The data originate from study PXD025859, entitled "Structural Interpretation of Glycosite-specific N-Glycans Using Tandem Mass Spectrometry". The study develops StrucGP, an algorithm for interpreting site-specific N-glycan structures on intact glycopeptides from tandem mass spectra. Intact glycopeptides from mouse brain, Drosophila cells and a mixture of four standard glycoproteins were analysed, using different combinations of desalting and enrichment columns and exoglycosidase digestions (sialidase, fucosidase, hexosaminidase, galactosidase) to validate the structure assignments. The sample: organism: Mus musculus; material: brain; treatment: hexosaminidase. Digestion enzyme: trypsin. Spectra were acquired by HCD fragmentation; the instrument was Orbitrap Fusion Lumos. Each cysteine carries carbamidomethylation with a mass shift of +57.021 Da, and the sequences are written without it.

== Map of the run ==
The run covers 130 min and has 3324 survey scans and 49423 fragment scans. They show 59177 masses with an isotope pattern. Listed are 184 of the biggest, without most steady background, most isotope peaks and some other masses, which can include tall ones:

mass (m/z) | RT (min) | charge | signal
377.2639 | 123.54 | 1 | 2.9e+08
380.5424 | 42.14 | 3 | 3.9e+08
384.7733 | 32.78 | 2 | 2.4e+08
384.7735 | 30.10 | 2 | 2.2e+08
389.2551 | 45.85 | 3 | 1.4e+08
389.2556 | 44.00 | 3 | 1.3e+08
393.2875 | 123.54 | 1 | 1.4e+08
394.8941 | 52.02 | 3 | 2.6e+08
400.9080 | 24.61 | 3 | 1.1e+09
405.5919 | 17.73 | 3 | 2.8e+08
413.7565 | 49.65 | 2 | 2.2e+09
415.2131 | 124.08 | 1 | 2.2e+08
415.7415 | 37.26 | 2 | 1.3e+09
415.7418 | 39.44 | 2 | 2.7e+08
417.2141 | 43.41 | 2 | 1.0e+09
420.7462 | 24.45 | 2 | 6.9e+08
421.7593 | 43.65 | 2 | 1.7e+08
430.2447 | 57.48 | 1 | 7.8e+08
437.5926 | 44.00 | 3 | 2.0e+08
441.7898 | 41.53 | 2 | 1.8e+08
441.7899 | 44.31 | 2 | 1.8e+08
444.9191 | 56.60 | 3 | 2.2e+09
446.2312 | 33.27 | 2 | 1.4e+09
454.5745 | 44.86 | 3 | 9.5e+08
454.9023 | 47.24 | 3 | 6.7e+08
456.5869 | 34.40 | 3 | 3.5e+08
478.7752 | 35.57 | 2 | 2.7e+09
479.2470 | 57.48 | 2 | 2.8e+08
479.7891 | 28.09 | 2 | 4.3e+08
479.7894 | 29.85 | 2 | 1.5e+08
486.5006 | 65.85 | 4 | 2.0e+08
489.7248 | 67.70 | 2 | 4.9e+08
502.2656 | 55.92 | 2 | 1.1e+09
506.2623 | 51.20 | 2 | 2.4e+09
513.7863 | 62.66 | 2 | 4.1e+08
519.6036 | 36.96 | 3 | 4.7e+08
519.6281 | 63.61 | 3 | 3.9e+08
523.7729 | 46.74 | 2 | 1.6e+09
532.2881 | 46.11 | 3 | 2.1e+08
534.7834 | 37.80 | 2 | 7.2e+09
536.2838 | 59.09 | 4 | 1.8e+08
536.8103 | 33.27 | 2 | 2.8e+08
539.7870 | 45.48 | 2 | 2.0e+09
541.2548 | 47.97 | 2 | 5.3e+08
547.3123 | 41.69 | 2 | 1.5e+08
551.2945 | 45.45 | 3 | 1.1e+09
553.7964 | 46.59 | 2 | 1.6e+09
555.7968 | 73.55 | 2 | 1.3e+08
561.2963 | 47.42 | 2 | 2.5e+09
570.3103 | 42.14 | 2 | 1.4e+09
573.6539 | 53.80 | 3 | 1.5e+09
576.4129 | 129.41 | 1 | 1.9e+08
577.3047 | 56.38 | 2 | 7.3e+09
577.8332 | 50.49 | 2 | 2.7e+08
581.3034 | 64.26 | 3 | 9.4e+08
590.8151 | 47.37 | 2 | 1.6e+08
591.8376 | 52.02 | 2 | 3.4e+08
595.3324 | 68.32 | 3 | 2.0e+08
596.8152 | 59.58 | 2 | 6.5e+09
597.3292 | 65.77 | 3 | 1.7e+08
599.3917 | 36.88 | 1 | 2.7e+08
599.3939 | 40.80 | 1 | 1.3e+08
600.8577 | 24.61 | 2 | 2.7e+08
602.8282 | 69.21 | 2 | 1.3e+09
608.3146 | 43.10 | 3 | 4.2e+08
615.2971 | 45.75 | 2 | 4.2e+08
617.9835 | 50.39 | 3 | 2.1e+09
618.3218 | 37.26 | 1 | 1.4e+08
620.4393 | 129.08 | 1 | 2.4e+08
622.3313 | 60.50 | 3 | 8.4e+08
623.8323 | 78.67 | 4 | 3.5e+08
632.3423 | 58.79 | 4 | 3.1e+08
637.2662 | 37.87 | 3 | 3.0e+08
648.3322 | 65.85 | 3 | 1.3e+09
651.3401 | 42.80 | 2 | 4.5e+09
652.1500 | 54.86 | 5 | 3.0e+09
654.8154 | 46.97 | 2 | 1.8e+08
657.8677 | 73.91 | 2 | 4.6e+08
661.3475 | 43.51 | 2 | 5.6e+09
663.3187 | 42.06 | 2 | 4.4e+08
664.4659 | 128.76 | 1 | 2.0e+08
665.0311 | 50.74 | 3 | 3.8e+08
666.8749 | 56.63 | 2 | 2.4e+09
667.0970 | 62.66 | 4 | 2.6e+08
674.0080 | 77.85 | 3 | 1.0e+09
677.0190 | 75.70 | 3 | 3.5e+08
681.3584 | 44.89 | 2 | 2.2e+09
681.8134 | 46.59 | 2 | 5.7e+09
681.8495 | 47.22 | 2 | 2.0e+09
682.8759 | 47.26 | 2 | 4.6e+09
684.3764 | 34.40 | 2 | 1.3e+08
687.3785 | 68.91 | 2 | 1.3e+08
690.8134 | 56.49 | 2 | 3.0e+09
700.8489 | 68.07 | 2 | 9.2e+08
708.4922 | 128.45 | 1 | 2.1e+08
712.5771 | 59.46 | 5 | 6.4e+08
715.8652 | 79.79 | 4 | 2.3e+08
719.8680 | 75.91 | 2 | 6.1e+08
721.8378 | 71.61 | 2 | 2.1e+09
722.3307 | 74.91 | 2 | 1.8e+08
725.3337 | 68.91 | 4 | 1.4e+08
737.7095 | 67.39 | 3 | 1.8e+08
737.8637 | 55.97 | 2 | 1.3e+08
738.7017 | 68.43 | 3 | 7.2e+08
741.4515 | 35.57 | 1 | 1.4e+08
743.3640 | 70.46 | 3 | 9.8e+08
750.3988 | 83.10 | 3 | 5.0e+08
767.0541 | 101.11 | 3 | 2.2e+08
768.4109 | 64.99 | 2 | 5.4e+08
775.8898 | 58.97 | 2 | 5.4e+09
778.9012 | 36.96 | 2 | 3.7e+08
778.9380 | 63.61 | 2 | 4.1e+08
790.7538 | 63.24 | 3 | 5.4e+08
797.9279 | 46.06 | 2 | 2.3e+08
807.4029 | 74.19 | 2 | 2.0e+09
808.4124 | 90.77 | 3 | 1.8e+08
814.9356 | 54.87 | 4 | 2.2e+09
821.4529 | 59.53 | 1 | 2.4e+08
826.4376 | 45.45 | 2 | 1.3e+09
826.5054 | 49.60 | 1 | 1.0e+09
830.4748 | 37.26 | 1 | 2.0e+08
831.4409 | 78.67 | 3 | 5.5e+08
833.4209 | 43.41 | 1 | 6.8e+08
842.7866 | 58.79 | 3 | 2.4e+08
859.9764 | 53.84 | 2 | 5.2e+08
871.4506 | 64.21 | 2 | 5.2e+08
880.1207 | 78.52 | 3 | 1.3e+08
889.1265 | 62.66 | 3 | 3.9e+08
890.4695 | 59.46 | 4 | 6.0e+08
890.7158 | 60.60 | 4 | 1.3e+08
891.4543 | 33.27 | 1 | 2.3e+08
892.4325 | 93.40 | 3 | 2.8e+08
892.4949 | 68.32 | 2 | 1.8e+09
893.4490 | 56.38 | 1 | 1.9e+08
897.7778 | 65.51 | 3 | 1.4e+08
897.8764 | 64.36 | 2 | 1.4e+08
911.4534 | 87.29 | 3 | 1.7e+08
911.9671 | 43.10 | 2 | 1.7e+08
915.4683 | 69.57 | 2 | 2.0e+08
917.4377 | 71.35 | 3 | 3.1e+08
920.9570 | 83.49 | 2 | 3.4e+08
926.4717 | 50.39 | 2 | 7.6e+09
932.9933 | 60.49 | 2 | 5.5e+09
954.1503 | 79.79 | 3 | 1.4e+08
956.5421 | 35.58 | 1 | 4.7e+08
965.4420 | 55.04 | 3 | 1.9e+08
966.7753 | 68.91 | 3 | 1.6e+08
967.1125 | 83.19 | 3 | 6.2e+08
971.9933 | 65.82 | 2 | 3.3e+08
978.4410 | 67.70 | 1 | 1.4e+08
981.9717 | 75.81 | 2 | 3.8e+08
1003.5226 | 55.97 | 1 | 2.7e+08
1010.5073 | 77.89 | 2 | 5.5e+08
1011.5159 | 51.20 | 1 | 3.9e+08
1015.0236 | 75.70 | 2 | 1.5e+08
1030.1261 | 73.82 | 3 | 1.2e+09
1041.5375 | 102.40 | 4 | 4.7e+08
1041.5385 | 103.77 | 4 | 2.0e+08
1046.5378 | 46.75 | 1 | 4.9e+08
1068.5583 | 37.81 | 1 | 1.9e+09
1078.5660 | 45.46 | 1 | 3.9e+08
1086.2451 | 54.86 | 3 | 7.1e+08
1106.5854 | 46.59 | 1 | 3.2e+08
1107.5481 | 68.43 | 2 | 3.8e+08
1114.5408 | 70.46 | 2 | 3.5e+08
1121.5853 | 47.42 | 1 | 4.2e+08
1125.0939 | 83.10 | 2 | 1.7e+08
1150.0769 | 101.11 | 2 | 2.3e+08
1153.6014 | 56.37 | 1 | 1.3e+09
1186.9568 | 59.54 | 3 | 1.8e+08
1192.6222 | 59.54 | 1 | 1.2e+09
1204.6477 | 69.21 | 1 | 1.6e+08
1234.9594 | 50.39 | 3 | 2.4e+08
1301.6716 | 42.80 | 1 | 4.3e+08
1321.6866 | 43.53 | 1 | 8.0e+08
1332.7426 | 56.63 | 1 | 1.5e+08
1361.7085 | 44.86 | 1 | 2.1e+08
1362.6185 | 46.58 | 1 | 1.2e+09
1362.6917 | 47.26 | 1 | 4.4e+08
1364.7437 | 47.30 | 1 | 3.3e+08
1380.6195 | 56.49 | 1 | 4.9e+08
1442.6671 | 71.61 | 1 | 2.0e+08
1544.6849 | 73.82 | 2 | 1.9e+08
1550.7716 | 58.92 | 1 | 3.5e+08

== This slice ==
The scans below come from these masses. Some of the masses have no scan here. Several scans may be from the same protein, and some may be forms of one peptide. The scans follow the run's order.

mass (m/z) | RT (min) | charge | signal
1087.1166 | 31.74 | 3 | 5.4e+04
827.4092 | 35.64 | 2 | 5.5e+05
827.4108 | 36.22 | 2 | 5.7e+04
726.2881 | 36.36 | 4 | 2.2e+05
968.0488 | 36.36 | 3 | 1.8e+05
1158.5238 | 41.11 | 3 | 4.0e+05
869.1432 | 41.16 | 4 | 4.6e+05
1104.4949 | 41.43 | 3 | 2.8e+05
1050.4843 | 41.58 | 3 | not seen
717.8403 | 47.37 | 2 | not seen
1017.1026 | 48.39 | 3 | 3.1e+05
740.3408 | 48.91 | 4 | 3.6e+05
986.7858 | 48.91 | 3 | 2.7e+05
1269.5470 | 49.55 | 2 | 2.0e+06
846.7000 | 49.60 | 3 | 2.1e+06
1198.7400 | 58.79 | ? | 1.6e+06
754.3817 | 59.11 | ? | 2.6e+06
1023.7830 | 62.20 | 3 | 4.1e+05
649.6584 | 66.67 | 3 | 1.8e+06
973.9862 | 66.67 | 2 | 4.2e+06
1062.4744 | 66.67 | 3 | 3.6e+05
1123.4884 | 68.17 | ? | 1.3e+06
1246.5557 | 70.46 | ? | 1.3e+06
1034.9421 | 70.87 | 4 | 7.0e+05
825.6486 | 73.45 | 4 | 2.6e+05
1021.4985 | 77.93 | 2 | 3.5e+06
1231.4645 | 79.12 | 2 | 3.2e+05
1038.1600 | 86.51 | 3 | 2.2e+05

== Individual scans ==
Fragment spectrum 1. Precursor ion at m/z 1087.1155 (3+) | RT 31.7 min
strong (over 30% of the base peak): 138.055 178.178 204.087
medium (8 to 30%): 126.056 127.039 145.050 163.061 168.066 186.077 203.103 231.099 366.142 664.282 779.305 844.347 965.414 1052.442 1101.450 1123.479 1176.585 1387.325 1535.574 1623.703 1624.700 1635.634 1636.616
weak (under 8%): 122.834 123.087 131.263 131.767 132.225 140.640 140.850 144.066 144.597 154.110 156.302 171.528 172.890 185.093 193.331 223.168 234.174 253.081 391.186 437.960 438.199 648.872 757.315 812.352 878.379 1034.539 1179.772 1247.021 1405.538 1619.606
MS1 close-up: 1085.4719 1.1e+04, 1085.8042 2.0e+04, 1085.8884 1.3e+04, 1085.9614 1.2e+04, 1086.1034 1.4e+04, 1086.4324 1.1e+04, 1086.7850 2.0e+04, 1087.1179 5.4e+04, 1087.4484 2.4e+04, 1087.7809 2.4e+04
Candidate: TETSSNHSQESGCETPSSTQASSVN[Deamidated]GTDDEK as its M+1 isotope
Assignment confidence: 0.90
From: Homer protein homolog 2 (Homer2, Q9QWW1)
Fragment matches: 203.103 (a2+); 231.099 (b2+); 391.186 (y3+); 664.282 (y6+); 757.315 (b7+); 779.305 (y7+); 812.352 (y16++); 844.347 (b8+); 878.379 (y8+); 965.414 (y9+); 1052.442 (y10+); 1101.450 (b10+); 1123.479 (y11+); 1405.538 (b13+); 1623.703 (y16+); 1624.700 (y16+ 13C); 1635.634 (b15+)

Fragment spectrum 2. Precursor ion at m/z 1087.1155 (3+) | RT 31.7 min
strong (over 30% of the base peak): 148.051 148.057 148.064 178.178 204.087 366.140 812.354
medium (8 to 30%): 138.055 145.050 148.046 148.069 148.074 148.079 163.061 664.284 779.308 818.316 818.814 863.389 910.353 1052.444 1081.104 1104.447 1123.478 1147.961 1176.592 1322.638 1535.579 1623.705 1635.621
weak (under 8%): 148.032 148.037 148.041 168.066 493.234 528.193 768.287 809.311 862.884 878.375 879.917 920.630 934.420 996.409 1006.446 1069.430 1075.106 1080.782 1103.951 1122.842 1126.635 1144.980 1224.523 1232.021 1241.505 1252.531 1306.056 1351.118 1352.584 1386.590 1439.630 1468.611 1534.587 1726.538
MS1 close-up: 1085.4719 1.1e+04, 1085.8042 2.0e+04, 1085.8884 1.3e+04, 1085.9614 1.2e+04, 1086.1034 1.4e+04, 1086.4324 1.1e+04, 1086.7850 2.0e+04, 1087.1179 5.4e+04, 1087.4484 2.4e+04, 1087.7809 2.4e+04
Candidate: TETSSNHSQESGCETPSSTQASSVN[Deamidated]GTDDEK as its M+1 isotope
Assignment confidence: 0.80
From: Homer protein homolog 2 (Homer2, Q9QWW1), if the peptide is right
Fragment matches: 664.284 (y6+); 779.308 (y7+); 809.311 (b15-H2O++); 812.354 (y16++); 818.316 (b15++); 818.814 (b15++ 13C); 862.884 (y17++); 863.389 (y17++ 13C); 878.375 (y8+); 910.353 (b17++); 1052.444 (y10+); 1080.782 (precursor-H2O+++); 1081.104 (precursor-NH3+++); 1103.951 (b21++); 1104.447 (b21++ 13C); 1123.478 (y11+); 1352.584 (y13+); 1439.630 (y14+); 1534.587 (b14+); 1535.579 (b14+ 13C); 1623.705 (y16+); 1635.621 (b15+)

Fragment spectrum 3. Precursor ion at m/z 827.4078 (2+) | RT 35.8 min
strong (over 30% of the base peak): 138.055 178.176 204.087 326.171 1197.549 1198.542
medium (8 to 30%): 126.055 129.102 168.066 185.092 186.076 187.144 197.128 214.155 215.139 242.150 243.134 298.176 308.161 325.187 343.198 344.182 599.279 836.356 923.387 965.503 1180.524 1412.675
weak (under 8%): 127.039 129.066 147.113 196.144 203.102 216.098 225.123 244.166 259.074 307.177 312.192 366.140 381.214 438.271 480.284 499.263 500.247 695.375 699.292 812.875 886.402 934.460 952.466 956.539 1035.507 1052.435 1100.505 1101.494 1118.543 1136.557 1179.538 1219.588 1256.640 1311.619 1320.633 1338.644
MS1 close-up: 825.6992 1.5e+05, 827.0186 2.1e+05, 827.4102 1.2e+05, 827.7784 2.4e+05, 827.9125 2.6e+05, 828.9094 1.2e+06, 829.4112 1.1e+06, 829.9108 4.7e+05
Candidate: QITIPSQEQEHSQ[Deamidated]K
Assignment confidence: 0.65
Not ruled out: QITIPSQEQ[Deamidated]EHSQK [0.15]; QITIPSQEQEHSQK as its M+1 isotope [0.15]
From: Semenogelin-1 (SEMG1, P04279, Homo sapiens)
Fragment matches, assuming the first: 129.102 (y1-H2O+); 147.113 (y1+); 214.155 (a2+); 225.123 (b2-NH3+); 242.150 (b2+); 298.176 (IPS internal); 312.192 (TIP internal); 325.187 (b3-H2O+); 326.171 (b3-NH3+); 343.198 (b3+); 438.271 (b4-H2O+); 500.247 (y4+); 699.292 (PSQEQE internal); 886.402 (y7+); 1101.494 (y9+); 1136.557 (b10-H2O+); 1180.524 (y10-H2O+); 1198.542 (y10+); 1311.619 (y11+); 1412.675 (y12+)

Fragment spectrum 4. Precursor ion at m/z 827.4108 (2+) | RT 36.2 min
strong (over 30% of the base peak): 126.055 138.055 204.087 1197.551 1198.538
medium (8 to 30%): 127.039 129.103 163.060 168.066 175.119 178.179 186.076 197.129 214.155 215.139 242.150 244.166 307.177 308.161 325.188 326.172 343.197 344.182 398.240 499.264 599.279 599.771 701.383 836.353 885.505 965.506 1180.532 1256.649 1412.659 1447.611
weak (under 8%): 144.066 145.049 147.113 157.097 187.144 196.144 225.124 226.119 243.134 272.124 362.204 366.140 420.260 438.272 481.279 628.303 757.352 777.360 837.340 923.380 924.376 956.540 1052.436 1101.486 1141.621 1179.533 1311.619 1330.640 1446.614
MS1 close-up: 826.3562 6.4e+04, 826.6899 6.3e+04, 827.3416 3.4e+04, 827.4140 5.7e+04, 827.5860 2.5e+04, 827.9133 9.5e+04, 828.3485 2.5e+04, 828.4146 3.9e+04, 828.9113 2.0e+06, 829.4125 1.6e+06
Candidate: QITIPSQEQ[Deamidated]EHSQK
Assignment confidence: 0.90
Not ruled out: QITIPSQ[Deamidated]EQEHSQK [0.05]
From: Semenogelin-1 (SEMG1, P04279, Homo sapiens)
Fragment matches, assuming the first: 129.103 (y1-H2O+); 147.113 (y1+); 214.155 (a2+); 225.124 (b2-NH3+); 242.150 (b2+); 325.188 (b3-H2O+); 326.172 (b3-NH3+); 343.197 (b3+); 362.204 (y3+); 438.272 (b4-H2O+); 499.264 (y4+); 599.771 (y10++); 628.303 (y5+); 757.352 (y6+); 1101.486 (y9+); 1180.532 (y10-H2O+); 1198.538 (y10+); 1311.619 (y11+); 1412.659 (y12+)

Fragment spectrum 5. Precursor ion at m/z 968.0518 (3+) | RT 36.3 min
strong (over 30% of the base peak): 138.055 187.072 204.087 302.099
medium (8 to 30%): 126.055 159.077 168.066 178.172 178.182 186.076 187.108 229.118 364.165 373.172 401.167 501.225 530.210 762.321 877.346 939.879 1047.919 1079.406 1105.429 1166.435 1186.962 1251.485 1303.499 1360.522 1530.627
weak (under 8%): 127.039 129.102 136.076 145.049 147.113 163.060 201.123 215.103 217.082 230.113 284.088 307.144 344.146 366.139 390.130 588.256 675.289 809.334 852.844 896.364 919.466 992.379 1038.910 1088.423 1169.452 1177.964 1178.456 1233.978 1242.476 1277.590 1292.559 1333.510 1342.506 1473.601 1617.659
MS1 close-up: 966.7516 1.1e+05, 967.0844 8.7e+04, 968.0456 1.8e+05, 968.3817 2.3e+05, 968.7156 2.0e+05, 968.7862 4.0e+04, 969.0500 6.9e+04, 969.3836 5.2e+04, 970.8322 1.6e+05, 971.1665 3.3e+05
Candidate: DADVEYDSESSSSGLGHSSDDSSSHGCK
Assignment confidence: 0.99
From: Sorting nexin-10 (Snx10, Q9CWT3)
Fragment matches: 129.102 (y1-H2O+); 136.076 (imm. Y); 147.113 (y1+); 159.077 (a2+); 187.072 (b2+); 187.108 (DV-CO internal); 201.123 (VE-CO internal); 215.103 (DV internal); 217.082 (SE internal); 229.118 (VE internal); 284.088 (b3-H2O+); 302.099 (b3+); 307.144 (y2+); 344.146 (DVE internal); 364.165 (y3+); 373.172 (a4+); 401.167 (b4+); 501.225 (y4+); 530.210 (b5+); 588.256 (y5+); 675.289 (y6+); 762.321 (y7+); 809.334 (y16++); 852.844 (y17++); 877.346 (y8+); 896.364 (y18++); 939.879 (y19++); 992.379 (y9+); 1038.910 (y21-H2O++); 1047.919 (y21++); 1079.406 (y10+); 1105.429 (y22++); 1166.435 (y11+); 1177.964 (y23-H2O++); 1178.456 (y23-NH3++); 1186.962 (y23++); 1242.476 (y24-H2O++); 1251.485 (y24++); 1303.499 (y12+); 1342.506 (y13-H2O+); 1360.522 (y13+); 1473.601 (y14+); 1530.627 (y15+); 1617.659 (y16+)

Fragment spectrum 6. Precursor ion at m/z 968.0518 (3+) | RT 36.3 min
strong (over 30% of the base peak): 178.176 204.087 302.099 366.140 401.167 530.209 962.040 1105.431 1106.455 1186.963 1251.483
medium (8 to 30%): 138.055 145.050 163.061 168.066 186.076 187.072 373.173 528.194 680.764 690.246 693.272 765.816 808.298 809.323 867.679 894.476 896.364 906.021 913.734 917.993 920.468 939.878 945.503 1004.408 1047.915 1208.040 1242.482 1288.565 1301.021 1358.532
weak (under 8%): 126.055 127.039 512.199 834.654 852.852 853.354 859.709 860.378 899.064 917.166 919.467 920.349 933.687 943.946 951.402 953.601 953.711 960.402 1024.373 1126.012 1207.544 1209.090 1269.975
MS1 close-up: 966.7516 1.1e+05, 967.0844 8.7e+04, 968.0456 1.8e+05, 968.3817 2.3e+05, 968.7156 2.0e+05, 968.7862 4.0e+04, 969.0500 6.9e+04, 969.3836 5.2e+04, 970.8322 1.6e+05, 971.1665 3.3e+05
Same precursor as scan 5 and at about the same time. Recurring here: that scan's b5+, y17++, y18++, y19++, y21++, y22++, y23++ and y24++.
Candidate: DADVEYDSESSSSGLGHSSDDSSSHGCK
Assignment confidence: 0.99
From: Sorting nexin-10 (Snx10, Q9CWT3)
Fragment matches: 187.072 (b2+); 302.099 (b3+); 373.173 (a4+); 401.167 (b4+); 512.199 (b5-H2O+); 530.209 (b5+); 680.764 (y13++); 693.272 (b6+); 765.816 (y15++); 808.298 (b7+); 852.852 (y17++); 853.354 (y17++ 13C); 867.679 (y25+++); 896.364 (y18++); 906.021 (y26+++); 939.878 (y19++); 962.040 (precursor-H2O+++); 1004.408 (y20++); 1024.373 (b9+); 1047.915 (y21++); 1105.431 (y22++); 1186.963 (y23++); 1242.482 (y24-H2O++); 1251.483 (y24++); 1269.975 (b25++); 1301.021 (y25++); 1358.532 (y26++)

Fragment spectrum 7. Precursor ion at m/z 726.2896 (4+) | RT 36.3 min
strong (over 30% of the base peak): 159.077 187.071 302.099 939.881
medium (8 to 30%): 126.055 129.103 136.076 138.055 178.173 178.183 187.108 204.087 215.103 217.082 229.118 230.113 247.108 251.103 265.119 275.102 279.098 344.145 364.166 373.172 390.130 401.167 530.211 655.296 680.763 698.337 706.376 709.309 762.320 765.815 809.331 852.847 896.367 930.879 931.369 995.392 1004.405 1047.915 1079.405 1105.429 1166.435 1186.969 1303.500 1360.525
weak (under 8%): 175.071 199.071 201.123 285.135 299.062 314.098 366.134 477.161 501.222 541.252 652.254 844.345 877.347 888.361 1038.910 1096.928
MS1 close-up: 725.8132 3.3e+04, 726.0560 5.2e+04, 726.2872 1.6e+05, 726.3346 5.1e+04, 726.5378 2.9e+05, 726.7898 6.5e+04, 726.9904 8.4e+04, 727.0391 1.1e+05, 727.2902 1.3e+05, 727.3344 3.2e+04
Same neutral mass as scan 5, in a different charge state and at about the same time. The peaks in common include that scan's y13+, y16++, y17++, y18++, y19++, y21++, y22++ and y23++.
Candidate: DADVEYDSESSSSGLGHSSDDSSSHGCK
Assignment confidence: 0.99
From: Sorting nexin-10 (Snx10, Q9CWT3)
Fragment matches: 129.103 (y1-H2O+); 136.076 (imm. Y); 159.077 (a2+); 175.071 (SS internal); 187.071 (b2+); 187.108 (DV-CO internal); 199.071 (SE-H2O internal); 201.123 (VE-CO internal); 215.103 (DV internal); 217.082 (SE internal); 229.118 (VE internal); 251.103 (YD-CO internal); 279.098 (YD internal); 302.099 (b3+); 344.145 (DVE internal); 364.166 (y3+); 373.172 (a4+); 401.167 (b4+); 501.222 (y4+); 530.211 (b5+); 652.254 (y12++); 680.763 (y13++); 762.320 (y7+); 765.815 (y15++); 809.331 (y16++); 852.847 (y17++); 877.347 (y8+); 896.367 (y18++); 930.879 (y19-H2O++); 931.369 (y19-NH3++); 939.881 (y19++); 995.392 (y20-H2O++); 1004.405 (y20++); 1038.910 (y21-H2O++); 1047.915 (y21++); 1079.405 (y10+); 1096.928 (y22-NH3++); 1105.429 (y22++); 1166.435 (y11+); 1186.969 (y23++); 1303.500 (y12+); 1360.525 (y13+)

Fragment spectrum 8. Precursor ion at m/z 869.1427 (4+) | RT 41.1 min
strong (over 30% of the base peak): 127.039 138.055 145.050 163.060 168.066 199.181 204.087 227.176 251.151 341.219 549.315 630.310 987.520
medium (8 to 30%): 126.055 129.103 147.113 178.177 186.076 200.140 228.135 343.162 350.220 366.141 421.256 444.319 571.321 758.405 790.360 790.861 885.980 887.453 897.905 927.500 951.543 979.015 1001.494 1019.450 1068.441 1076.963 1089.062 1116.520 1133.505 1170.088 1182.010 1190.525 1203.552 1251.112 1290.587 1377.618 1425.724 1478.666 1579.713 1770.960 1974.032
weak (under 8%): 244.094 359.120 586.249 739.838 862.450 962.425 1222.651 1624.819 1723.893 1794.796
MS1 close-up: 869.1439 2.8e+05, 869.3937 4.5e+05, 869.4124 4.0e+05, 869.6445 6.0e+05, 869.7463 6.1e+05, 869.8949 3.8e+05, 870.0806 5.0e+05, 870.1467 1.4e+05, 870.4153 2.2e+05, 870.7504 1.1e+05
Candidate: LHVAQPEN[Glycan:HexNAc2Hex8]DSHVALLK
Assignment confidence: 0.90
From: GPI inositol-deacylase (Pgap1, Q3UUQ7)
Fragment matches: 129.103 (y1-H2O+); 138.055 (HexNAc fragment oxonium); 147.113 (y1+); 168.066 (HexNAc-2H2O oxonium); 186.076 (HexNAc-H2O oxonium); 204.087 (HexNAc oxonium); 251.151 (b2+); 350.220 (b3+); 359.120 (END internal); 366.141 (HexHexNAc oxonium); 421.256 (b4+); 444.319 (y4+); 549.315 (b5+); 885.980 (Y0++); 987.520 (Y1++); 1089.062 (Y2++); 1170.088 (Y3++); 1222.651 (y11+); 1251.112 (Y4++); 1770.960 (Y0+); 1974.032 (Y1+)

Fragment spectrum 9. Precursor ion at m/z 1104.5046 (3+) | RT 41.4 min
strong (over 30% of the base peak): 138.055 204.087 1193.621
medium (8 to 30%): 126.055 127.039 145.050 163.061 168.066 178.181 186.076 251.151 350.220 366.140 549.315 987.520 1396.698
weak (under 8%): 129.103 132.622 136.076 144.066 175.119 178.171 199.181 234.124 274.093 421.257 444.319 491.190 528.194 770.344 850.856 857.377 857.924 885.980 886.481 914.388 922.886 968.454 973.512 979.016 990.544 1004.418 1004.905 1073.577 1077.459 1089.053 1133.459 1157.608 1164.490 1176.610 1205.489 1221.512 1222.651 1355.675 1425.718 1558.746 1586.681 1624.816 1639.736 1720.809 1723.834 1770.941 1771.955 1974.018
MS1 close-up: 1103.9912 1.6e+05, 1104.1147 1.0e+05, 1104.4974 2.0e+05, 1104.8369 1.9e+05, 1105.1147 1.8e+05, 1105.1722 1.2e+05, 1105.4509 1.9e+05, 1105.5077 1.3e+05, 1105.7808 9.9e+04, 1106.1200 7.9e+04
Candidate: LHVAQPENDSHVALLK carrying about 1541 Da of N-glycan of unsettled composition
Assignment confidence: 0.90
From: GPI inositol-deacylase (Pgap1, Q3UUQ7)
Fragment matches: 129.103 (y1-H2O+); 138.055 (HexNAc fragment oxonium); 144.066 (HexNAc fragment oxonium); 168.066 (HexNAc-2H2O oxonium); 186.076 (HexNAc-H2O oxonium); 204.087 (HexNAc oxonium); 251.151 (b2+); 350.220 (b3+); 366.140 (HexHexNAc oxonium); 421.257 (b4+); 444.319 (y4+); 528.194 (Hex2HexNAc oxonium); 549.315 (b5+); 885.980 (Y0++); 886.481 (Y0++ 13C); 987.520 (Y1++); 1089.053 (Y2++); 1222.651 (y11+); 1770.941 (Y0+); 1771.955 (Y0+ 13C); 1974.018 (Y1+)

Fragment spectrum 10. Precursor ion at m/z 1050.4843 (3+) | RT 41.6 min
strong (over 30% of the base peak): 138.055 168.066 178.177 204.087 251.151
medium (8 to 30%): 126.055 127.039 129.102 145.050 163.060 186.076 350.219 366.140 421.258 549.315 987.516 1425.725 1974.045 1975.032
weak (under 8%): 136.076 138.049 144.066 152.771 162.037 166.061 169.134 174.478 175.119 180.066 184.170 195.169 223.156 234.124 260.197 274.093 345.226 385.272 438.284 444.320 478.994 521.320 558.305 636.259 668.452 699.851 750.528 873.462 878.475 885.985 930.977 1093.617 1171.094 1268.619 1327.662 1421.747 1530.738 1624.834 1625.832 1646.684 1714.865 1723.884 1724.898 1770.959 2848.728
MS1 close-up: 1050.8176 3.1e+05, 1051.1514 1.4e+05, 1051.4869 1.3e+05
Candidate: LHVAQPEN[Glycan:HexNAc2Hex6]DSHVALLK
Assignment confidence: 0.90
From: GPI inositol-deacylase (Pgap1, Q3UUQ7)
Fragment matches: 129.102 (y1-H2O+); 138.055 (HexNAc fragment oxonium); 144.066 (HexNAc fragment oxonium); 168.066 (HexNAc-2H2O oxonium); 186.076 (HexNAc-H2O oxonium); 204.087 (HexNAc oxonium); 223.156 (a2+); 251.151 (b2+); 260.197 (y2+); 350.219 (b3+); 366.140 (HexHexNAc oxonium); 421.258 (b4+); 444.320 (y4+); 521.320 (a5+); 549.315 (b5+); 699.851 (b13++); 885.985 (Y0++); 987.516 (Y1++); 1421.747 (y13+); 1624.834 (b15+); 1625.832 (b15+ 13C); 1770.959 (Y0+); 1974.045 (Y1+); 1975.032 (Y1+ 13C)

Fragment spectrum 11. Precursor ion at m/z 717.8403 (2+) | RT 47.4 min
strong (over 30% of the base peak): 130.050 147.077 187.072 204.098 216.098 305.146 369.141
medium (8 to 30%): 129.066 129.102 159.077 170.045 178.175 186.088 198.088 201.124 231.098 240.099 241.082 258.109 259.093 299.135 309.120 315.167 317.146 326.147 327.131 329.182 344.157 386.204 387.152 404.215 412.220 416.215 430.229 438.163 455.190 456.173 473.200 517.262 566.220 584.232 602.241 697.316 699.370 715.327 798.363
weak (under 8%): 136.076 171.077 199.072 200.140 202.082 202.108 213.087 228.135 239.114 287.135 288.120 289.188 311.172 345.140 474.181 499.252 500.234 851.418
Candidate: EEQSQITSQVTGQ
Assignment confidence: 0.99
From: AP-2 complex subunit mu (Ap2m1, P84091)
Fragment matches: 129.066 (y1-H2O+); 130.050 (y1-NH3+); 147.077 (y1+); 159.077 (TG internal); 186.088 (y2-H2O+); 187.072 (y2-NH3+); 198.088 (QS-H2O internal); 200.140 (QV-CO internal); 201.124 (VT internal); 204.098 (y2+); 216.098 (QS internal); 228.135 (QV internal); 231.098 (a2+); 240.099 (EQ-H2O internal); 241.082 (b2-H2O+); 258.109 (EQ internal); 259.093 (b2+); 287.135 (y3-H2O+); 288.120 (y3-NH3+); 299.135 (TSQ-H2O internal); 305.146 (y3+); 311.172 (SQI-H2O internal); 315.167 (SQV internal); 317.146 (TSQ internal); 326.147 (QSQ-H2O internal); 327.131 (EQS-H2O internal); 329.182 (SQI internal); 344.157 (QSQ internal); 345.140 (EQS internal); 369.141 (b3-H2O+); 386.204 (y4-H2O+); 387.152 (b3+); 404.215 (y4+); 416.215 (TSQV internal); 430.229 (SQIT internal); 456.173 (b4-H2O+); 473.200 (EQSQ internal); 474.181 (b4+); 584.232 (b5-H2O+); 602.241 (b5+); 697.316 (b6-H2O+); 715.327 (b6+); 798.363 (b7-H2O+)

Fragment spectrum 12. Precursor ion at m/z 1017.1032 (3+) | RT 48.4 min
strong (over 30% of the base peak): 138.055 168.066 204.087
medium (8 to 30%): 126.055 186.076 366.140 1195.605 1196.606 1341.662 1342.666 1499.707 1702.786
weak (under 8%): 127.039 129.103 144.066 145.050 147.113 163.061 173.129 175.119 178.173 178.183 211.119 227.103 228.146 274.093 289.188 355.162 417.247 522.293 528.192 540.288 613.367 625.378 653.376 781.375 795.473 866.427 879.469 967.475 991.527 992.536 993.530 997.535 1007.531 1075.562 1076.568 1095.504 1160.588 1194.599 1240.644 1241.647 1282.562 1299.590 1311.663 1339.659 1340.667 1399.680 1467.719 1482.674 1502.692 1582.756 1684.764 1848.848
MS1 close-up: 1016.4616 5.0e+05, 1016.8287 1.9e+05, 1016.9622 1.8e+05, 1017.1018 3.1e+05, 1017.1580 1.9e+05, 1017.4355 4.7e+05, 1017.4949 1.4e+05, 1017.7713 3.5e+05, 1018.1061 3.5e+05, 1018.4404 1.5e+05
Candidate: SISNMTSQEFVEK plus an N-glycan near 1550 Da; its composition is open
Assignment confidence: 0.90
From: Gamma-aminobutyric acid type B receptor subunit 1 (Gabbr1, Q9WV18)
Fragment matches: 129.103 (y1-H2O+); 138.055 (HexNAc fragment oxonium); 144.066 (HexNAc fragment oxonium); 147.113 (y1+); 168.066 (HexNAc-2H2O oxonium); 173.129 (a2+); 186.076 (HexNAc-H2O oxonium); 204.087 (HexNAc oxonium); 366.140 (HexHexNAc oxonium); 522.293 (y4+); 528.192 (Hex2HexNAc oxonium); 866.427 (y7+); 967.475 (y8+); 1282.562 (y11-NH3+); 1299.590 (y11+); 1499.707 (Y0+); 1702.786 (Y1+); 1848.848 (Y1+Fuc+)

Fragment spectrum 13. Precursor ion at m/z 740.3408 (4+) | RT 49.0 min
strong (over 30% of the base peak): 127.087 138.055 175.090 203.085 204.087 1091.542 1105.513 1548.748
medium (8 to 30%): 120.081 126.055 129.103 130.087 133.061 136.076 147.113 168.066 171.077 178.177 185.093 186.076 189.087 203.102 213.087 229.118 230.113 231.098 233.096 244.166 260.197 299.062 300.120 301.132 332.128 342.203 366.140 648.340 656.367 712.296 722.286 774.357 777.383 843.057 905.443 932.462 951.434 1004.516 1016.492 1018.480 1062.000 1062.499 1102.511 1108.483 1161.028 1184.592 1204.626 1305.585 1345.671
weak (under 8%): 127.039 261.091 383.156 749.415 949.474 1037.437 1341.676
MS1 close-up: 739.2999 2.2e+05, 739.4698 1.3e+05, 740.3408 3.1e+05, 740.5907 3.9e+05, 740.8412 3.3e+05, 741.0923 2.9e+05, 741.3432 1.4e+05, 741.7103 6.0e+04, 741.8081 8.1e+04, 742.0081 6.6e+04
Candidate: AMETSTQSSGDHQEQHISVQEMQELK
Assignment confidence: 0.99
From: Nucleoprotein TPR (Tpr, F6ZDS4)
Fragment matches: 129.103 (y1-H2O+); 130.087 (y1-NH3+); 147.113 (y1+); 175.090 (a2+); 203.085 (b2+); 260.197 (y2+); 332.128 (b3+); 648.340 (y5+); 777.383 (y6+); 905.443 (y7+); 932.462 (y15++); 1004.516 (y8+); 1018.480 (y17++); 1062.000 (y18++); 1062.499 (y18++ 13C); 1091.542 (y9+); 1105.513 (y19++); 1161.028 (y20-NH3++); 1204.626 (y10+); 1305.585 (y23-NH3++); 1341.676 (y11+)

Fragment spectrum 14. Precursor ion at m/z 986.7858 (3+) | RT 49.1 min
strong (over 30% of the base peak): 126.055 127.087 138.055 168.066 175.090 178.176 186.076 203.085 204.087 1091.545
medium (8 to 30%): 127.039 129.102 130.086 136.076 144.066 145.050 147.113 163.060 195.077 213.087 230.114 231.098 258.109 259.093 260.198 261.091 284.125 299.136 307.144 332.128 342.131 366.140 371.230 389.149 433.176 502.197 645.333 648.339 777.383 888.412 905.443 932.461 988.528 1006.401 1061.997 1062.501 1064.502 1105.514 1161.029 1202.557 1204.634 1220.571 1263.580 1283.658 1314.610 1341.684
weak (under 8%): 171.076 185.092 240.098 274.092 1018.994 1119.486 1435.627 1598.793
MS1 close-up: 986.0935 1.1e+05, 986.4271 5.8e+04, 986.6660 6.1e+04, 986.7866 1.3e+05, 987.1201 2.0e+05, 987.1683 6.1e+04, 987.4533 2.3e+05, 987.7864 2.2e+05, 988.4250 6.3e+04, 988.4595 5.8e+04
The same neutral mass as scan 13, at another charge and at about the same time. The peaks in common include scan 13's y6+, y7+, y9+, y10+, y11+, y15++, y18++ and y19++.
Candidate: AMETSTQSSGDHQEQHISVQEMQELK
Assignment confidence: 0.99
From: Nucleoprotein TPR (Tpr, F6ZDS4)
Fragment matches: 129.102 (y1-H2O+); 130.086 (y1-NH3+); 147.113 (y1+); 175.090 (a2+); 203.085 (b2+); 260.198 (y2+); 332.128 (b3+); 371.230 (y3-H2O+); 389.149 (QEM internal); 433.176 (b4+); 502.197 (b5-H2O+); 648.339 (y5+); 777.383 (y6+); 888.412 (y7-NH3+); 905.443 (y7+); 932.461 (y15++); 1061.997 (y18++); 1062.501 (y18++ 13C); 1091.545 (y9+); 1105.514 (y19++); 1161.029 (y20-NH3++); 1204.634 (y10+); 1263.580 (y22++); 1341.684 (y11+); 1435.627 (y25-NH3++); 1598.793 (y13+)

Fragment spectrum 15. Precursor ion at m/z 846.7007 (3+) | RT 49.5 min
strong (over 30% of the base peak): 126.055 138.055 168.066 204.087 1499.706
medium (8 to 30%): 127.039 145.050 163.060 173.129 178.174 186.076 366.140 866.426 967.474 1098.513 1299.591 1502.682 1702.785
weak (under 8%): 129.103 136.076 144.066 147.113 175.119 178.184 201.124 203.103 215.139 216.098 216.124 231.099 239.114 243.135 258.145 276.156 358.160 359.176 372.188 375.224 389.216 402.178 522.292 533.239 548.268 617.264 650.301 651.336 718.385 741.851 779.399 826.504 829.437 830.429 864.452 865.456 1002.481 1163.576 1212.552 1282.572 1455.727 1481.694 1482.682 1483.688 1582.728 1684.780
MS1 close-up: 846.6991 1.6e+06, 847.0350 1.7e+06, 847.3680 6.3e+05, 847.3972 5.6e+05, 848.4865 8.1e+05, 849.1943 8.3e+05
Candidate: SISN[Glycan:HexNAc2Hex3Fuc1]MTSQEFVEK
Assignment confidence: 0.90
From: Gamma-aminobutyric acid type B receptor subunit 1 (Gabbr1, Q9WV18)
Fragment matches: 129.103 (y1-H2O+); 138.055 (HexNAc fragment oxonium); 144.066 (HexNAc fragment oxonium); 147.113 (y1+); 168.066 (HexNAc-2H2O oxonium); 173.129 (a2+); 186.076 (HexNAc-H2O oxonium); 201.124 (b2+); 204.087 (HexNAc oxonium); 216.098 (SQ internal); 258.145 (y2-H2O+); 276.156 (y2+); 366.140 (HexHexNAc oxonium); 375.224 (y3+); 522.292 (y4+); 533.239 (b5+); 617.264 (b6-NH3+); 650.301 (y11++); 651.336 (y5+); 779.399 (y6+); 866.426 (y7+); 967.474 (y8+); 1098.513 (y9+); 1212.552 (y10+); 1282.572 (y11-NH3+); 1299.591 (y11+); 1499.706 (Y0+); 1702.785 (Y1+)

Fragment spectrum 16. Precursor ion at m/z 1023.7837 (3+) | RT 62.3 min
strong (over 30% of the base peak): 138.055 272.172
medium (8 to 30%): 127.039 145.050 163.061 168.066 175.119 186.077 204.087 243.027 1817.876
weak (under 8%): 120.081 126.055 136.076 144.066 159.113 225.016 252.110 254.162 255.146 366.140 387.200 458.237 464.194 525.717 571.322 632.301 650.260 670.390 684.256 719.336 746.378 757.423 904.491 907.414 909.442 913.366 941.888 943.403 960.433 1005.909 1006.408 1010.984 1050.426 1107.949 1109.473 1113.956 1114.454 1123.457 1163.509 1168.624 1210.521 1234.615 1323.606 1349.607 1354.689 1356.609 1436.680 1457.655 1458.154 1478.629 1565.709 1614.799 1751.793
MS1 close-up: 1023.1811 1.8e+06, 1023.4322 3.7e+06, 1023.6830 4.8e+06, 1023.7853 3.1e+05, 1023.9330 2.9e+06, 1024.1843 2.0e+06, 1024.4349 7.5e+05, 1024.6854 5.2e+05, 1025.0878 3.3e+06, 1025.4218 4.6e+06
Candidate: YGSGQQCCYTAAGTQLLTSDSTSGSTPDR
Assignment confidence: 0.60
Not ruled out: YGSGQQCCYTAAGTQLLTSDSTSGSTDPR [0.30]
From: Sushi domain-containing protein 2 (Susd2, Q9DBX3), if the peptide is right
Fragment matches, assuming the first: 136.076 (imm. Y); 175.119 (y1+); 387.200 (y3+); 632.301 (y6+); 719.336 (y7+); 907.414 (y9+); 1109.473 (y11+); 1210.521 (y12+); 1323.606 (y13+); 1436.680 (y14+)

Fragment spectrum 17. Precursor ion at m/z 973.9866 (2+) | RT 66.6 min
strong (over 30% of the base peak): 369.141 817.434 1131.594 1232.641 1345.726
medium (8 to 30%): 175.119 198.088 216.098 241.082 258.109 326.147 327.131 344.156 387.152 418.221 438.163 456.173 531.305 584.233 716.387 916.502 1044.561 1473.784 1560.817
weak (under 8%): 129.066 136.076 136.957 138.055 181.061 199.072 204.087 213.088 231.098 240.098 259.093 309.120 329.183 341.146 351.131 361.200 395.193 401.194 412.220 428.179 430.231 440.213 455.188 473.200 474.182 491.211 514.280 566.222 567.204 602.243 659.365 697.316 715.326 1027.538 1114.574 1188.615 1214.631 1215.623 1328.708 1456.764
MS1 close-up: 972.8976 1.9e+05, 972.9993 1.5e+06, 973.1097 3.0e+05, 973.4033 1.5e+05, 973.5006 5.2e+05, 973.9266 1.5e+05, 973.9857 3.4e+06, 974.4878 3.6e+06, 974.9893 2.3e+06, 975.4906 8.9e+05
Relative to scan 11, this peptide measures about 512.29 Da heavier. Recurring here: that scan's b2+, b3+, b4+, b5+ and b6+. Moved by the same mass: scan 11's y1+ to 659.365 (y5+ here), y2+ to 716.387 (y6+ here), y3+ to 817.434 (y7+ here), y4+ to 916.502 (y8+ here).
Candidate: EEQSQITSQVTGQIGWR
Assignment confidence: 0.99
From: AP-2 complex subunit mu (Ap2m1, P84091)
Fragment matches: 175.119 (y1+); 198.088 (QS-H2O internal); 216.098 (QS internal); 231.098 (a2+); 240.098 (EQ-H2O internal); 241.082 (b2-H2O+); 258.109 (EQ internal); 259.093 (b2+); 326.147 (QSQ-H2O internal); 329.183 (SQI internal); 344.156 (QSQ internal); 361.200 (y2+); 369.141 (b3-H2O+); 387.152 (b3+); 401.194 (y3-NH3+); 418.221 (y3+); 430.231 (SQIT internal); 456.173 (b4-H2O+); 473.200 (EQSQ internal); 474.182 (b4+); 514.280 (y4-NH3+); 531.305 (y4+); 584.233 (b5-H2O+); 602.243 (b5+); 659.365 (y5+); 697.316 (b6-H2O+); 715.326 (b6+); 716.387 (y6+); 817.434 (y7+); 916.502 (y8+); 1027.538 (y9-NH3+); 1044.561 (y9+); 1114.574 (y10-NH3+); 1131.594 (y10+); 1214.631 (y11-H2O+); 1215.623 (y11-NH3+); 1232.641 (y11+); 1328.708 (y12-NH3+); 1345.726 (y12+); 1456.764 (y13-NH3+); 1473.784 (y13+); 1560.817 (y14+)

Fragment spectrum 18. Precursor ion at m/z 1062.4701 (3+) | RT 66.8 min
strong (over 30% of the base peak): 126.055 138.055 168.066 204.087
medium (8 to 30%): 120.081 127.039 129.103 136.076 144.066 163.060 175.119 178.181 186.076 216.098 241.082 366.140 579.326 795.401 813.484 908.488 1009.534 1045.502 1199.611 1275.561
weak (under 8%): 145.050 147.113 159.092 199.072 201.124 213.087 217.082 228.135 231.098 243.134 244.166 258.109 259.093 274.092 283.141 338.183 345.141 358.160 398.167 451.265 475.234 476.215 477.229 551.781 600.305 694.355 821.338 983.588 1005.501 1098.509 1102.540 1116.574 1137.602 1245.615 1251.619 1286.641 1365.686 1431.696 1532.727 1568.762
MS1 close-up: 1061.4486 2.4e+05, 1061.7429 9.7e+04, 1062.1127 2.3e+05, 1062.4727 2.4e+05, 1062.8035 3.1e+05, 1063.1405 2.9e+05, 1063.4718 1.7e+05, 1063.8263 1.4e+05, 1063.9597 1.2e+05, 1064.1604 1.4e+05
Candidate: no peptide assigned

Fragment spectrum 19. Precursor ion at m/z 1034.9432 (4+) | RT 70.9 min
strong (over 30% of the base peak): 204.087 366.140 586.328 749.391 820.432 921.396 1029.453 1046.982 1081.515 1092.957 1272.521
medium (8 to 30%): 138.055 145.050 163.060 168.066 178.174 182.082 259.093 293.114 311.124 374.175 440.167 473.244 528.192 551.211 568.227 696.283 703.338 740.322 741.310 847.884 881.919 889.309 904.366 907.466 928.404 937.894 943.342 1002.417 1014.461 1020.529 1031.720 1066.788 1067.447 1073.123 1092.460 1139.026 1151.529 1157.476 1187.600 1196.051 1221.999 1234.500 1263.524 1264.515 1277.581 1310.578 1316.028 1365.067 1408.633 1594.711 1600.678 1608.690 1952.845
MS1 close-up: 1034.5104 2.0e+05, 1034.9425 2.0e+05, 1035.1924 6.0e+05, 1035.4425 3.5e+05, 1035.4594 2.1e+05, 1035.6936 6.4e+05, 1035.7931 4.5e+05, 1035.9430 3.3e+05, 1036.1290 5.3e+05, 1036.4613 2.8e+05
Candidate: LMEVLYASDEQEGQTEEPEAEEQ[Deamidated]AHDQQPQQQEEY
Assignment confidence: 0.35
Not ruled out: LMEVLYASDEQEGQTEEPEAEEQAHDQQ[Deamidated]PQQQEEY [0.30]; LMEVLYASDEQEGQTEEPEAEEQAHDQ[Deamidated]QPQQQEEY [0.25]
From: Microtubule-associated protein RP/EB family member 2 (Mapre2, Q8R001)
Fragment matches, assuming the first: 182.082 (y1+); 259.093 (EE internal); 293.114 (y2-H2O+); 311.124 (y2+); 374.175 (b3+); 440.167 (y3+); 473.244 (b4+); 568.227 (y4+); 586.328 (b5+); 696.283 (y5+); 740.322 (PQQQEE internal); 749.391 (b6+); 820.432 (b7+); 904.366 (y7-NH3+); 907.466 (b8+); 921.396 (y7+); 1092.957 (y18++); 1151.529 (b10+); 1157.476 (y19++); 1221.999 (y20++); 1263.524 (y21-H2O++); 1272.521 (y21++); 1365.067 (y23++); 1408.633 (b12+); 1608.690 (b28++); 1952.845 (b17+)

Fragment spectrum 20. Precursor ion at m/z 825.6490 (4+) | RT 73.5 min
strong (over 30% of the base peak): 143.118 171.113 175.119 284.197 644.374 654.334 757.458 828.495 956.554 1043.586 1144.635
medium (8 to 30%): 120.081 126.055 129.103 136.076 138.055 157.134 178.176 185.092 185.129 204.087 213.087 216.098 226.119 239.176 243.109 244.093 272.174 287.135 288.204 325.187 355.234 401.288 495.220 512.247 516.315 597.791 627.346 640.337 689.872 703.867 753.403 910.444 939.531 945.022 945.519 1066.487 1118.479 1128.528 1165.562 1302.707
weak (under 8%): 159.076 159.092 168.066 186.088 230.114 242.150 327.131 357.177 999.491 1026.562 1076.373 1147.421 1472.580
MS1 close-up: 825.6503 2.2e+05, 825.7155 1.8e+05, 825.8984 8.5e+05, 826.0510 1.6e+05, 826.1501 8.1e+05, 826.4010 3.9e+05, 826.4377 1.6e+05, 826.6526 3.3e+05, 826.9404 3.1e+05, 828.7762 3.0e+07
Candidate: AVLASM[Oxidation]DNENMHTPDIGGQGTTSQAIQDIIR
Assignment confidence: 0.45
Not ruled out: AVLASMDNENM[Oxidation]HTPDIGGQGTTSQAIQDIIR [0.45]
From: Isocitrate dehydrogenase [NAD] subunit gamma 1, mitochondrial (Idh3g, P70404)
Fragment matches, assuming the first: 143.118 (a2+); 157.134 (LA-CO internal); 159.076 (AS internal); 171.113 (b2+); 175.119 (y1+); 185.092 (PD-CO internal); 185.129 (LA internal); 186.088 (GQ internal); 213.087 (PD internal); 216.098 (SQ internal); 242.150 (IQ internal); 243.109 (GGQ internal); 244.093 (NE internal); 284.197 (b3+); 287.135 (QGT internal); 288.204 (y2+); 355.234 (b4+); 357.177 (IQD internal); 401.288 (y3+); 516.315 (y4+); 627.346 (y5-NH3+); 644.374 (y5+); 757.458 (y6+); 828.495 (y7+); 939.531 (y8-NH3+); 956.554 (y8+); 1026.562 (y9-NH3+); 1043.586 (y9+); 1144.635 (y10+); 1302.707 (y12+)

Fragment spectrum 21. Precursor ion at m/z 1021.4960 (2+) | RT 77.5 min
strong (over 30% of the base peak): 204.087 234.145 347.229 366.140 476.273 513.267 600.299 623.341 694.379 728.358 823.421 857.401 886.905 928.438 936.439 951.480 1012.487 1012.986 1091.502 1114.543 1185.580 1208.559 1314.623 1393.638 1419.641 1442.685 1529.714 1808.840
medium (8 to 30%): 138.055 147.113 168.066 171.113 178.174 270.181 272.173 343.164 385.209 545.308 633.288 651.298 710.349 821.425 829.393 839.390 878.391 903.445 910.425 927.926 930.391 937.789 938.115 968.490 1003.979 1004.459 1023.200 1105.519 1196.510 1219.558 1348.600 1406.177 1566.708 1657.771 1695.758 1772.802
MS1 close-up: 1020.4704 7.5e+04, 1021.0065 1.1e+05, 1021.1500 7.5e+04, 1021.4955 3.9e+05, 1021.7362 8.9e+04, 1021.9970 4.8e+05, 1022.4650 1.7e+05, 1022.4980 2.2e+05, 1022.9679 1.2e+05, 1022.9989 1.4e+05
Candidate: GIVDQSQQ[Deamidated]AYQEAFEISK
Assignment confidence: 0.99
From: 14-3-3 protein zeta/delta (Ywhaz, P63101)
Fragment matches: 147.113 (y1+); 171.113 (b2+); 234.145 (y2+); 270.181 (b3+); 343.164 (VDQ internal); 347.229 (y3+); 385.209 (b4+); 476.273 (y4+); 513.267 (b5+); 600.299 (b6+); 623.341 (y5+); 694.379 (y6+); 710.349 (b7-H2O+); 728.358 (b7+); 823.421 (y7+); 829.393 (y14++); 839.390 (b8-H2O+); 857.401 (b8+); 878.391 (y15-NH3++); 886.905 (y15++); 910.425 (b9-H2O+); 927.926 (y16-NH3++); 928.438 (b9+); 936.439 (y16++); 951.480 (y8+); 1012.487 (precursor-H2O++); 1012.986 (precursor-NH3++); 1091.502 (b10+); 1114.543 (y9+); 1185.580 (y10+); 1219.558 (b11+); 1314.623 (y11+); 1348.600 (b12+); 1419.641 (b13+); 1442.685 (y12+); 1529.714 (y13+); 1566.708 (b14+); 1657.771 (y14+); 1695.758 (b15+); 1772.802 (y15+); 1808.840 (b16+)

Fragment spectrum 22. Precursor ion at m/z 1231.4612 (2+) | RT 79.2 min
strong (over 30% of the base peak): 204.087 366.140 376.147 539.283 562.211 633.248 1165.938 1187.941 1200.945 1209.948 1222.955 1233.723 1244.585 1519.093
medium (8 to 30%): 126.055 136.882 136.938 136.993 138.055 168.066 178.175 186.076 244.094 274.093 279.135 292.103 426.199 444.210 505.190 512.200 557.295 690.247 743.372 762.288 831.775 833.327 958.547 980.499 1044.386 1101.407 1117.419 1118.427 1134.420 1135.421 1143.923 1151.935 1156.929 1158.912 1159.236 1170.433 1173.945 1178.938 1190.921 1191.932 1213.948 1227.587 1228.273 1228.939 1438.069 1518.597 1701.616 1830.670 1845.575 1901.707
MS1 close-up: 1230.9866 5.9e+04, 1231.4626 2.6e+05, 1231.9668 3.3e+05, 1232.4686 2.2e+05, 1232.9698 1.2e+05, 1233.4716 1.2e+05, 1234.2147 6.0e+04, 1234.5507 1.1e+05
Candidate: DNLTLWTSDTQGDEAEAGEGGEN with an iron(III) ion in place of three protons (+52.911 Da) (unlocalised)
Assignment confidence: 0.40
From: 14-3-3 protein zeta/delta (Ywhaz, P63101), if the peptide is right
Fragment matches: 244.094 (y2-H2O+); 376.147 (y4+); 426.199 (b4-H2O+); 444.210 (b4+); 505.190 (y5+); 539.283 (b5-H2O+); 557.295 (b5+); 562.211 (y6+); 633.248 (y7+); 743.372 (b6+); 762.288 (y8+); 833.327 (y9+); 1134.420 (y12+); 1135.421 (y12+ 13C); 1222.955 (precursor-NH3++)

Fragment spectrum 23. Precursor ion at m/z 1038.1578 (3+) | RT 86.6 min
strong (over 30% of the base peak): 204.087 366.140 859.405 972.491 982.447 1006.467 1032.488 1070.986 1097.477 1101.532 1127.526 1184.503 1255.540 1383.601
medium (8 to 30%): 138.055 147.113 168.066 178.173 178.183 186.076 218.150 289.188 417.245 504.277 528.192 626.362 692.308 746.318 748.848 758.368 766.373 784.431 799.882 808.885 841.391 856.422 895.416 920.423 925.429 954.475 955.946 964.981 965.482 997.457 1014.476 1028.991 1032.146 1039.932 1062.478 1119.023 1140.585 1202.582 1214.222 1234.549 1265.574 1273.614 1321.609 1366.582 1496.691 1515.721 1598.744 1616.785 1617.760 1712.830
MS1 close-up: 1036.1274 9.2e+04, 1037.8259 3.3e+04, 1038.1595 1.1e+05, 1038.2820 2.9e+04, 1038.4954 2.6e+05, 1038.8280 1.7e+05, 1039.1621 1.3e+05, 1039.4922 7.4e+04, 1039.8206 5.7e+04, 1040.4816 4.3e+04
Candidate: ALESSEELLETANQTLQASDSEDFSQAAK
Assignment confidence: 0.99
From: Fibronectin type III and SPRY domain-containing protein 1 (Fsd1, Q7TPM6)
Fragment matches: 147.113 (y1+); 218.150 (y2+); 289.188 (y3+); 417.245 (y4+); 504.277 (y5+); 692.308 (y13++); 746.318 (b7+); 748.848 (y14++); 766.373 (y7+); 841.391 (b8-H2O+); 859.405 (b8+); 895.416 (y8+); 920.423 (y17++); 954.475 (b9-H2O+); 955.946 (y18++); 972.491 (b9+); 982.447 (y9+); 997.457 (y19-H2O++); 1006.467 (y19++); 1014.476 (y28+++); 1032.146 (precursor-H2O+++); 1032.488 (precursor-NH3+++); 1062.478 (y20-NH3++); 1070.986 (y20++); 1097.477 (y10+); 1101.532 (b10+); 1119.023 (y21-NH3++); 1127.526 (y21++); 1184.503 (y11+); 1202.582 (b11+); 1255.540 (y12+); 1273.614 (b12+); 1366.582 (y13-NH3+); 1383.601 (y13+); 1496.691 (y14+); 1515.721 (b14+); 1598.744 (b15-H2O+); 1712.830 (b16-NH3+)

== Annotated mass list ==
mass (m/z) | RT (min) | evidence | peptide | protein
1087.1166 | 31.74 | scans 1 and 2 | TETSSNHSQESGCETPSSTQASSVN[Deamidated]GTDDEK as its M+1 isotope | Homer2
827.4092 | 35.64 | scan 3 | QITIPSQEQEHSQ[Deamidated]K (modification uncertain) | SEMG1
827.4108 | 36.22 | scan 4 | QITIPSQEQ[Deamidated]EHSQK (site uncertain) | SEMG1
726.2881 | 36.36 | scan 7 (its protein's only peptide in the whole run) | DADVEYDSESSSSGLGHSSDDSSSHGCK | Snx10 (rests on one peptide)
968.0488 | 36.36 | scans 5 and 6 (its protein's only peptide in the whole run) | DADVEYDSESSSSGLGHSSDDSSSHGCK | Snx10 (rests on one peptide)
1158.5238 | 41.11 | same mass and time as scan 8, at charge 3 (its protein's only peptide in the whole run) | LHVAQPEN[Glycan:HexNAc2Hex8]DSHVALLK | Pgap1 (rests on one peptide)
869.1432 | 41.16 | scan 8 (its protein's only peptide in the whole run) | LHVAQPEN[Glycan:HexNAc2Hex8]DSHVALLK | Pgap1 (rests on one peptide)
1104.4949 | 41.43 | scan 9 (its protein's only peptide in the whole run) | LHVAQPENDSHVALLK with an N-glycan of about 1541 Da, composition not settled | Pgap1 (rests on one peptide)
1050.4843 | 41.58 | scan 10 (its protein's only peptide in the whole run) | LHVAQPEN[Glycan:HexNAc2Hex6]DSHVALLK | Pgap1 (rests on one peptide)
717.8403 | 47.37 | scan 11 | EEQSQITSQVTGQ | Ap2m1
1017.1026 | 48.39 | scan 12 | SISNMTSQEFVEK with an N-glycan of about 1550 Da, composition not settled | Gabbr1
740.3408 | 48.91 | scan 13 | AMETSTQSSGDHQEQHISVQEMQELK | Tpr
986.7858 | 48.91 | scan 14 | AMETSTQSSGDHQEQHISVQEMQELK | Tpr
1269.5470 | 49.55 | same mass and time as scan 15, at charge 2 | SISN[Glycan:HexNAc2Hex3Fuc1]MTSQEFVEK | Gabbr1
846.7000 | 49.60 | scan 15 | SISN[Glycan:HexNAc2Hex3Fuc1]MTSQEFVEK | Gabbr1
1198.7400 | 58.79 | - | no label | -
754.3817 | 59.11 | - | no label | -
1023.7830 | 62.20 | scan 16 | YGSGQQCCYTAAGTQLLTSDSTSGSTPDR (uncertain) | Susd2, if the peptide is right
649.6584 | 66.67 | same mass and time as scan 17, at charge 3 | EEQSQITSQVTGQIGWR | Ap2m1
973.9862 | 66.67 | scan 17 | EEQSQITSQVTGQIGWR | Ap2m1
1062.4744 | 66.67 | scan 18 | no label | -
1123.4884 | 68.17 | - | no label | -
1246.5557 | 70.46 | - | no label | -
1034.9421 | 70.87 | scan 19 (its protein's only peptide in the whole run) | LMEVLYASDEQEGQTEEPEAEEQ[Deamidated]AHDQQPQQQEEY (site uncertain) | Mapre2 (rests on one peptide)
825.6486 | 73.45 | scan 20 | AVLASM[Oxidation]DNENMHTPDIGGQGTTSQAIQDIIR (site uncertain) | Idh3g
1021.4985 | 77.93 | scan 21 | GIVDQSQQ[Deamidated]AYQEAFEISK | Ywhaz
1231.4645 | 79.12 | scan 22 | DNLTLWTSDTQGDEAEAGEGGEN and an iron(III) ion in place of three protons (+52.911 Da), position not fixed by the fragments (only a guess) | Ywhaz, if the peptide is right
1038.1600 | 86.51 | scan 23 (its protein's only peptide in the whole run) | ALESSEELLETANQTLQASDSEDFSQAAK | Fsd1 (rests on one peptide)

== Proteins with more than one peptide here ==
- Scans 11 and 17: 2 peptides of AP-2 complex subunit mu (Ap2m1, P84091). These scans cover residues 146-162 of its 435 residues.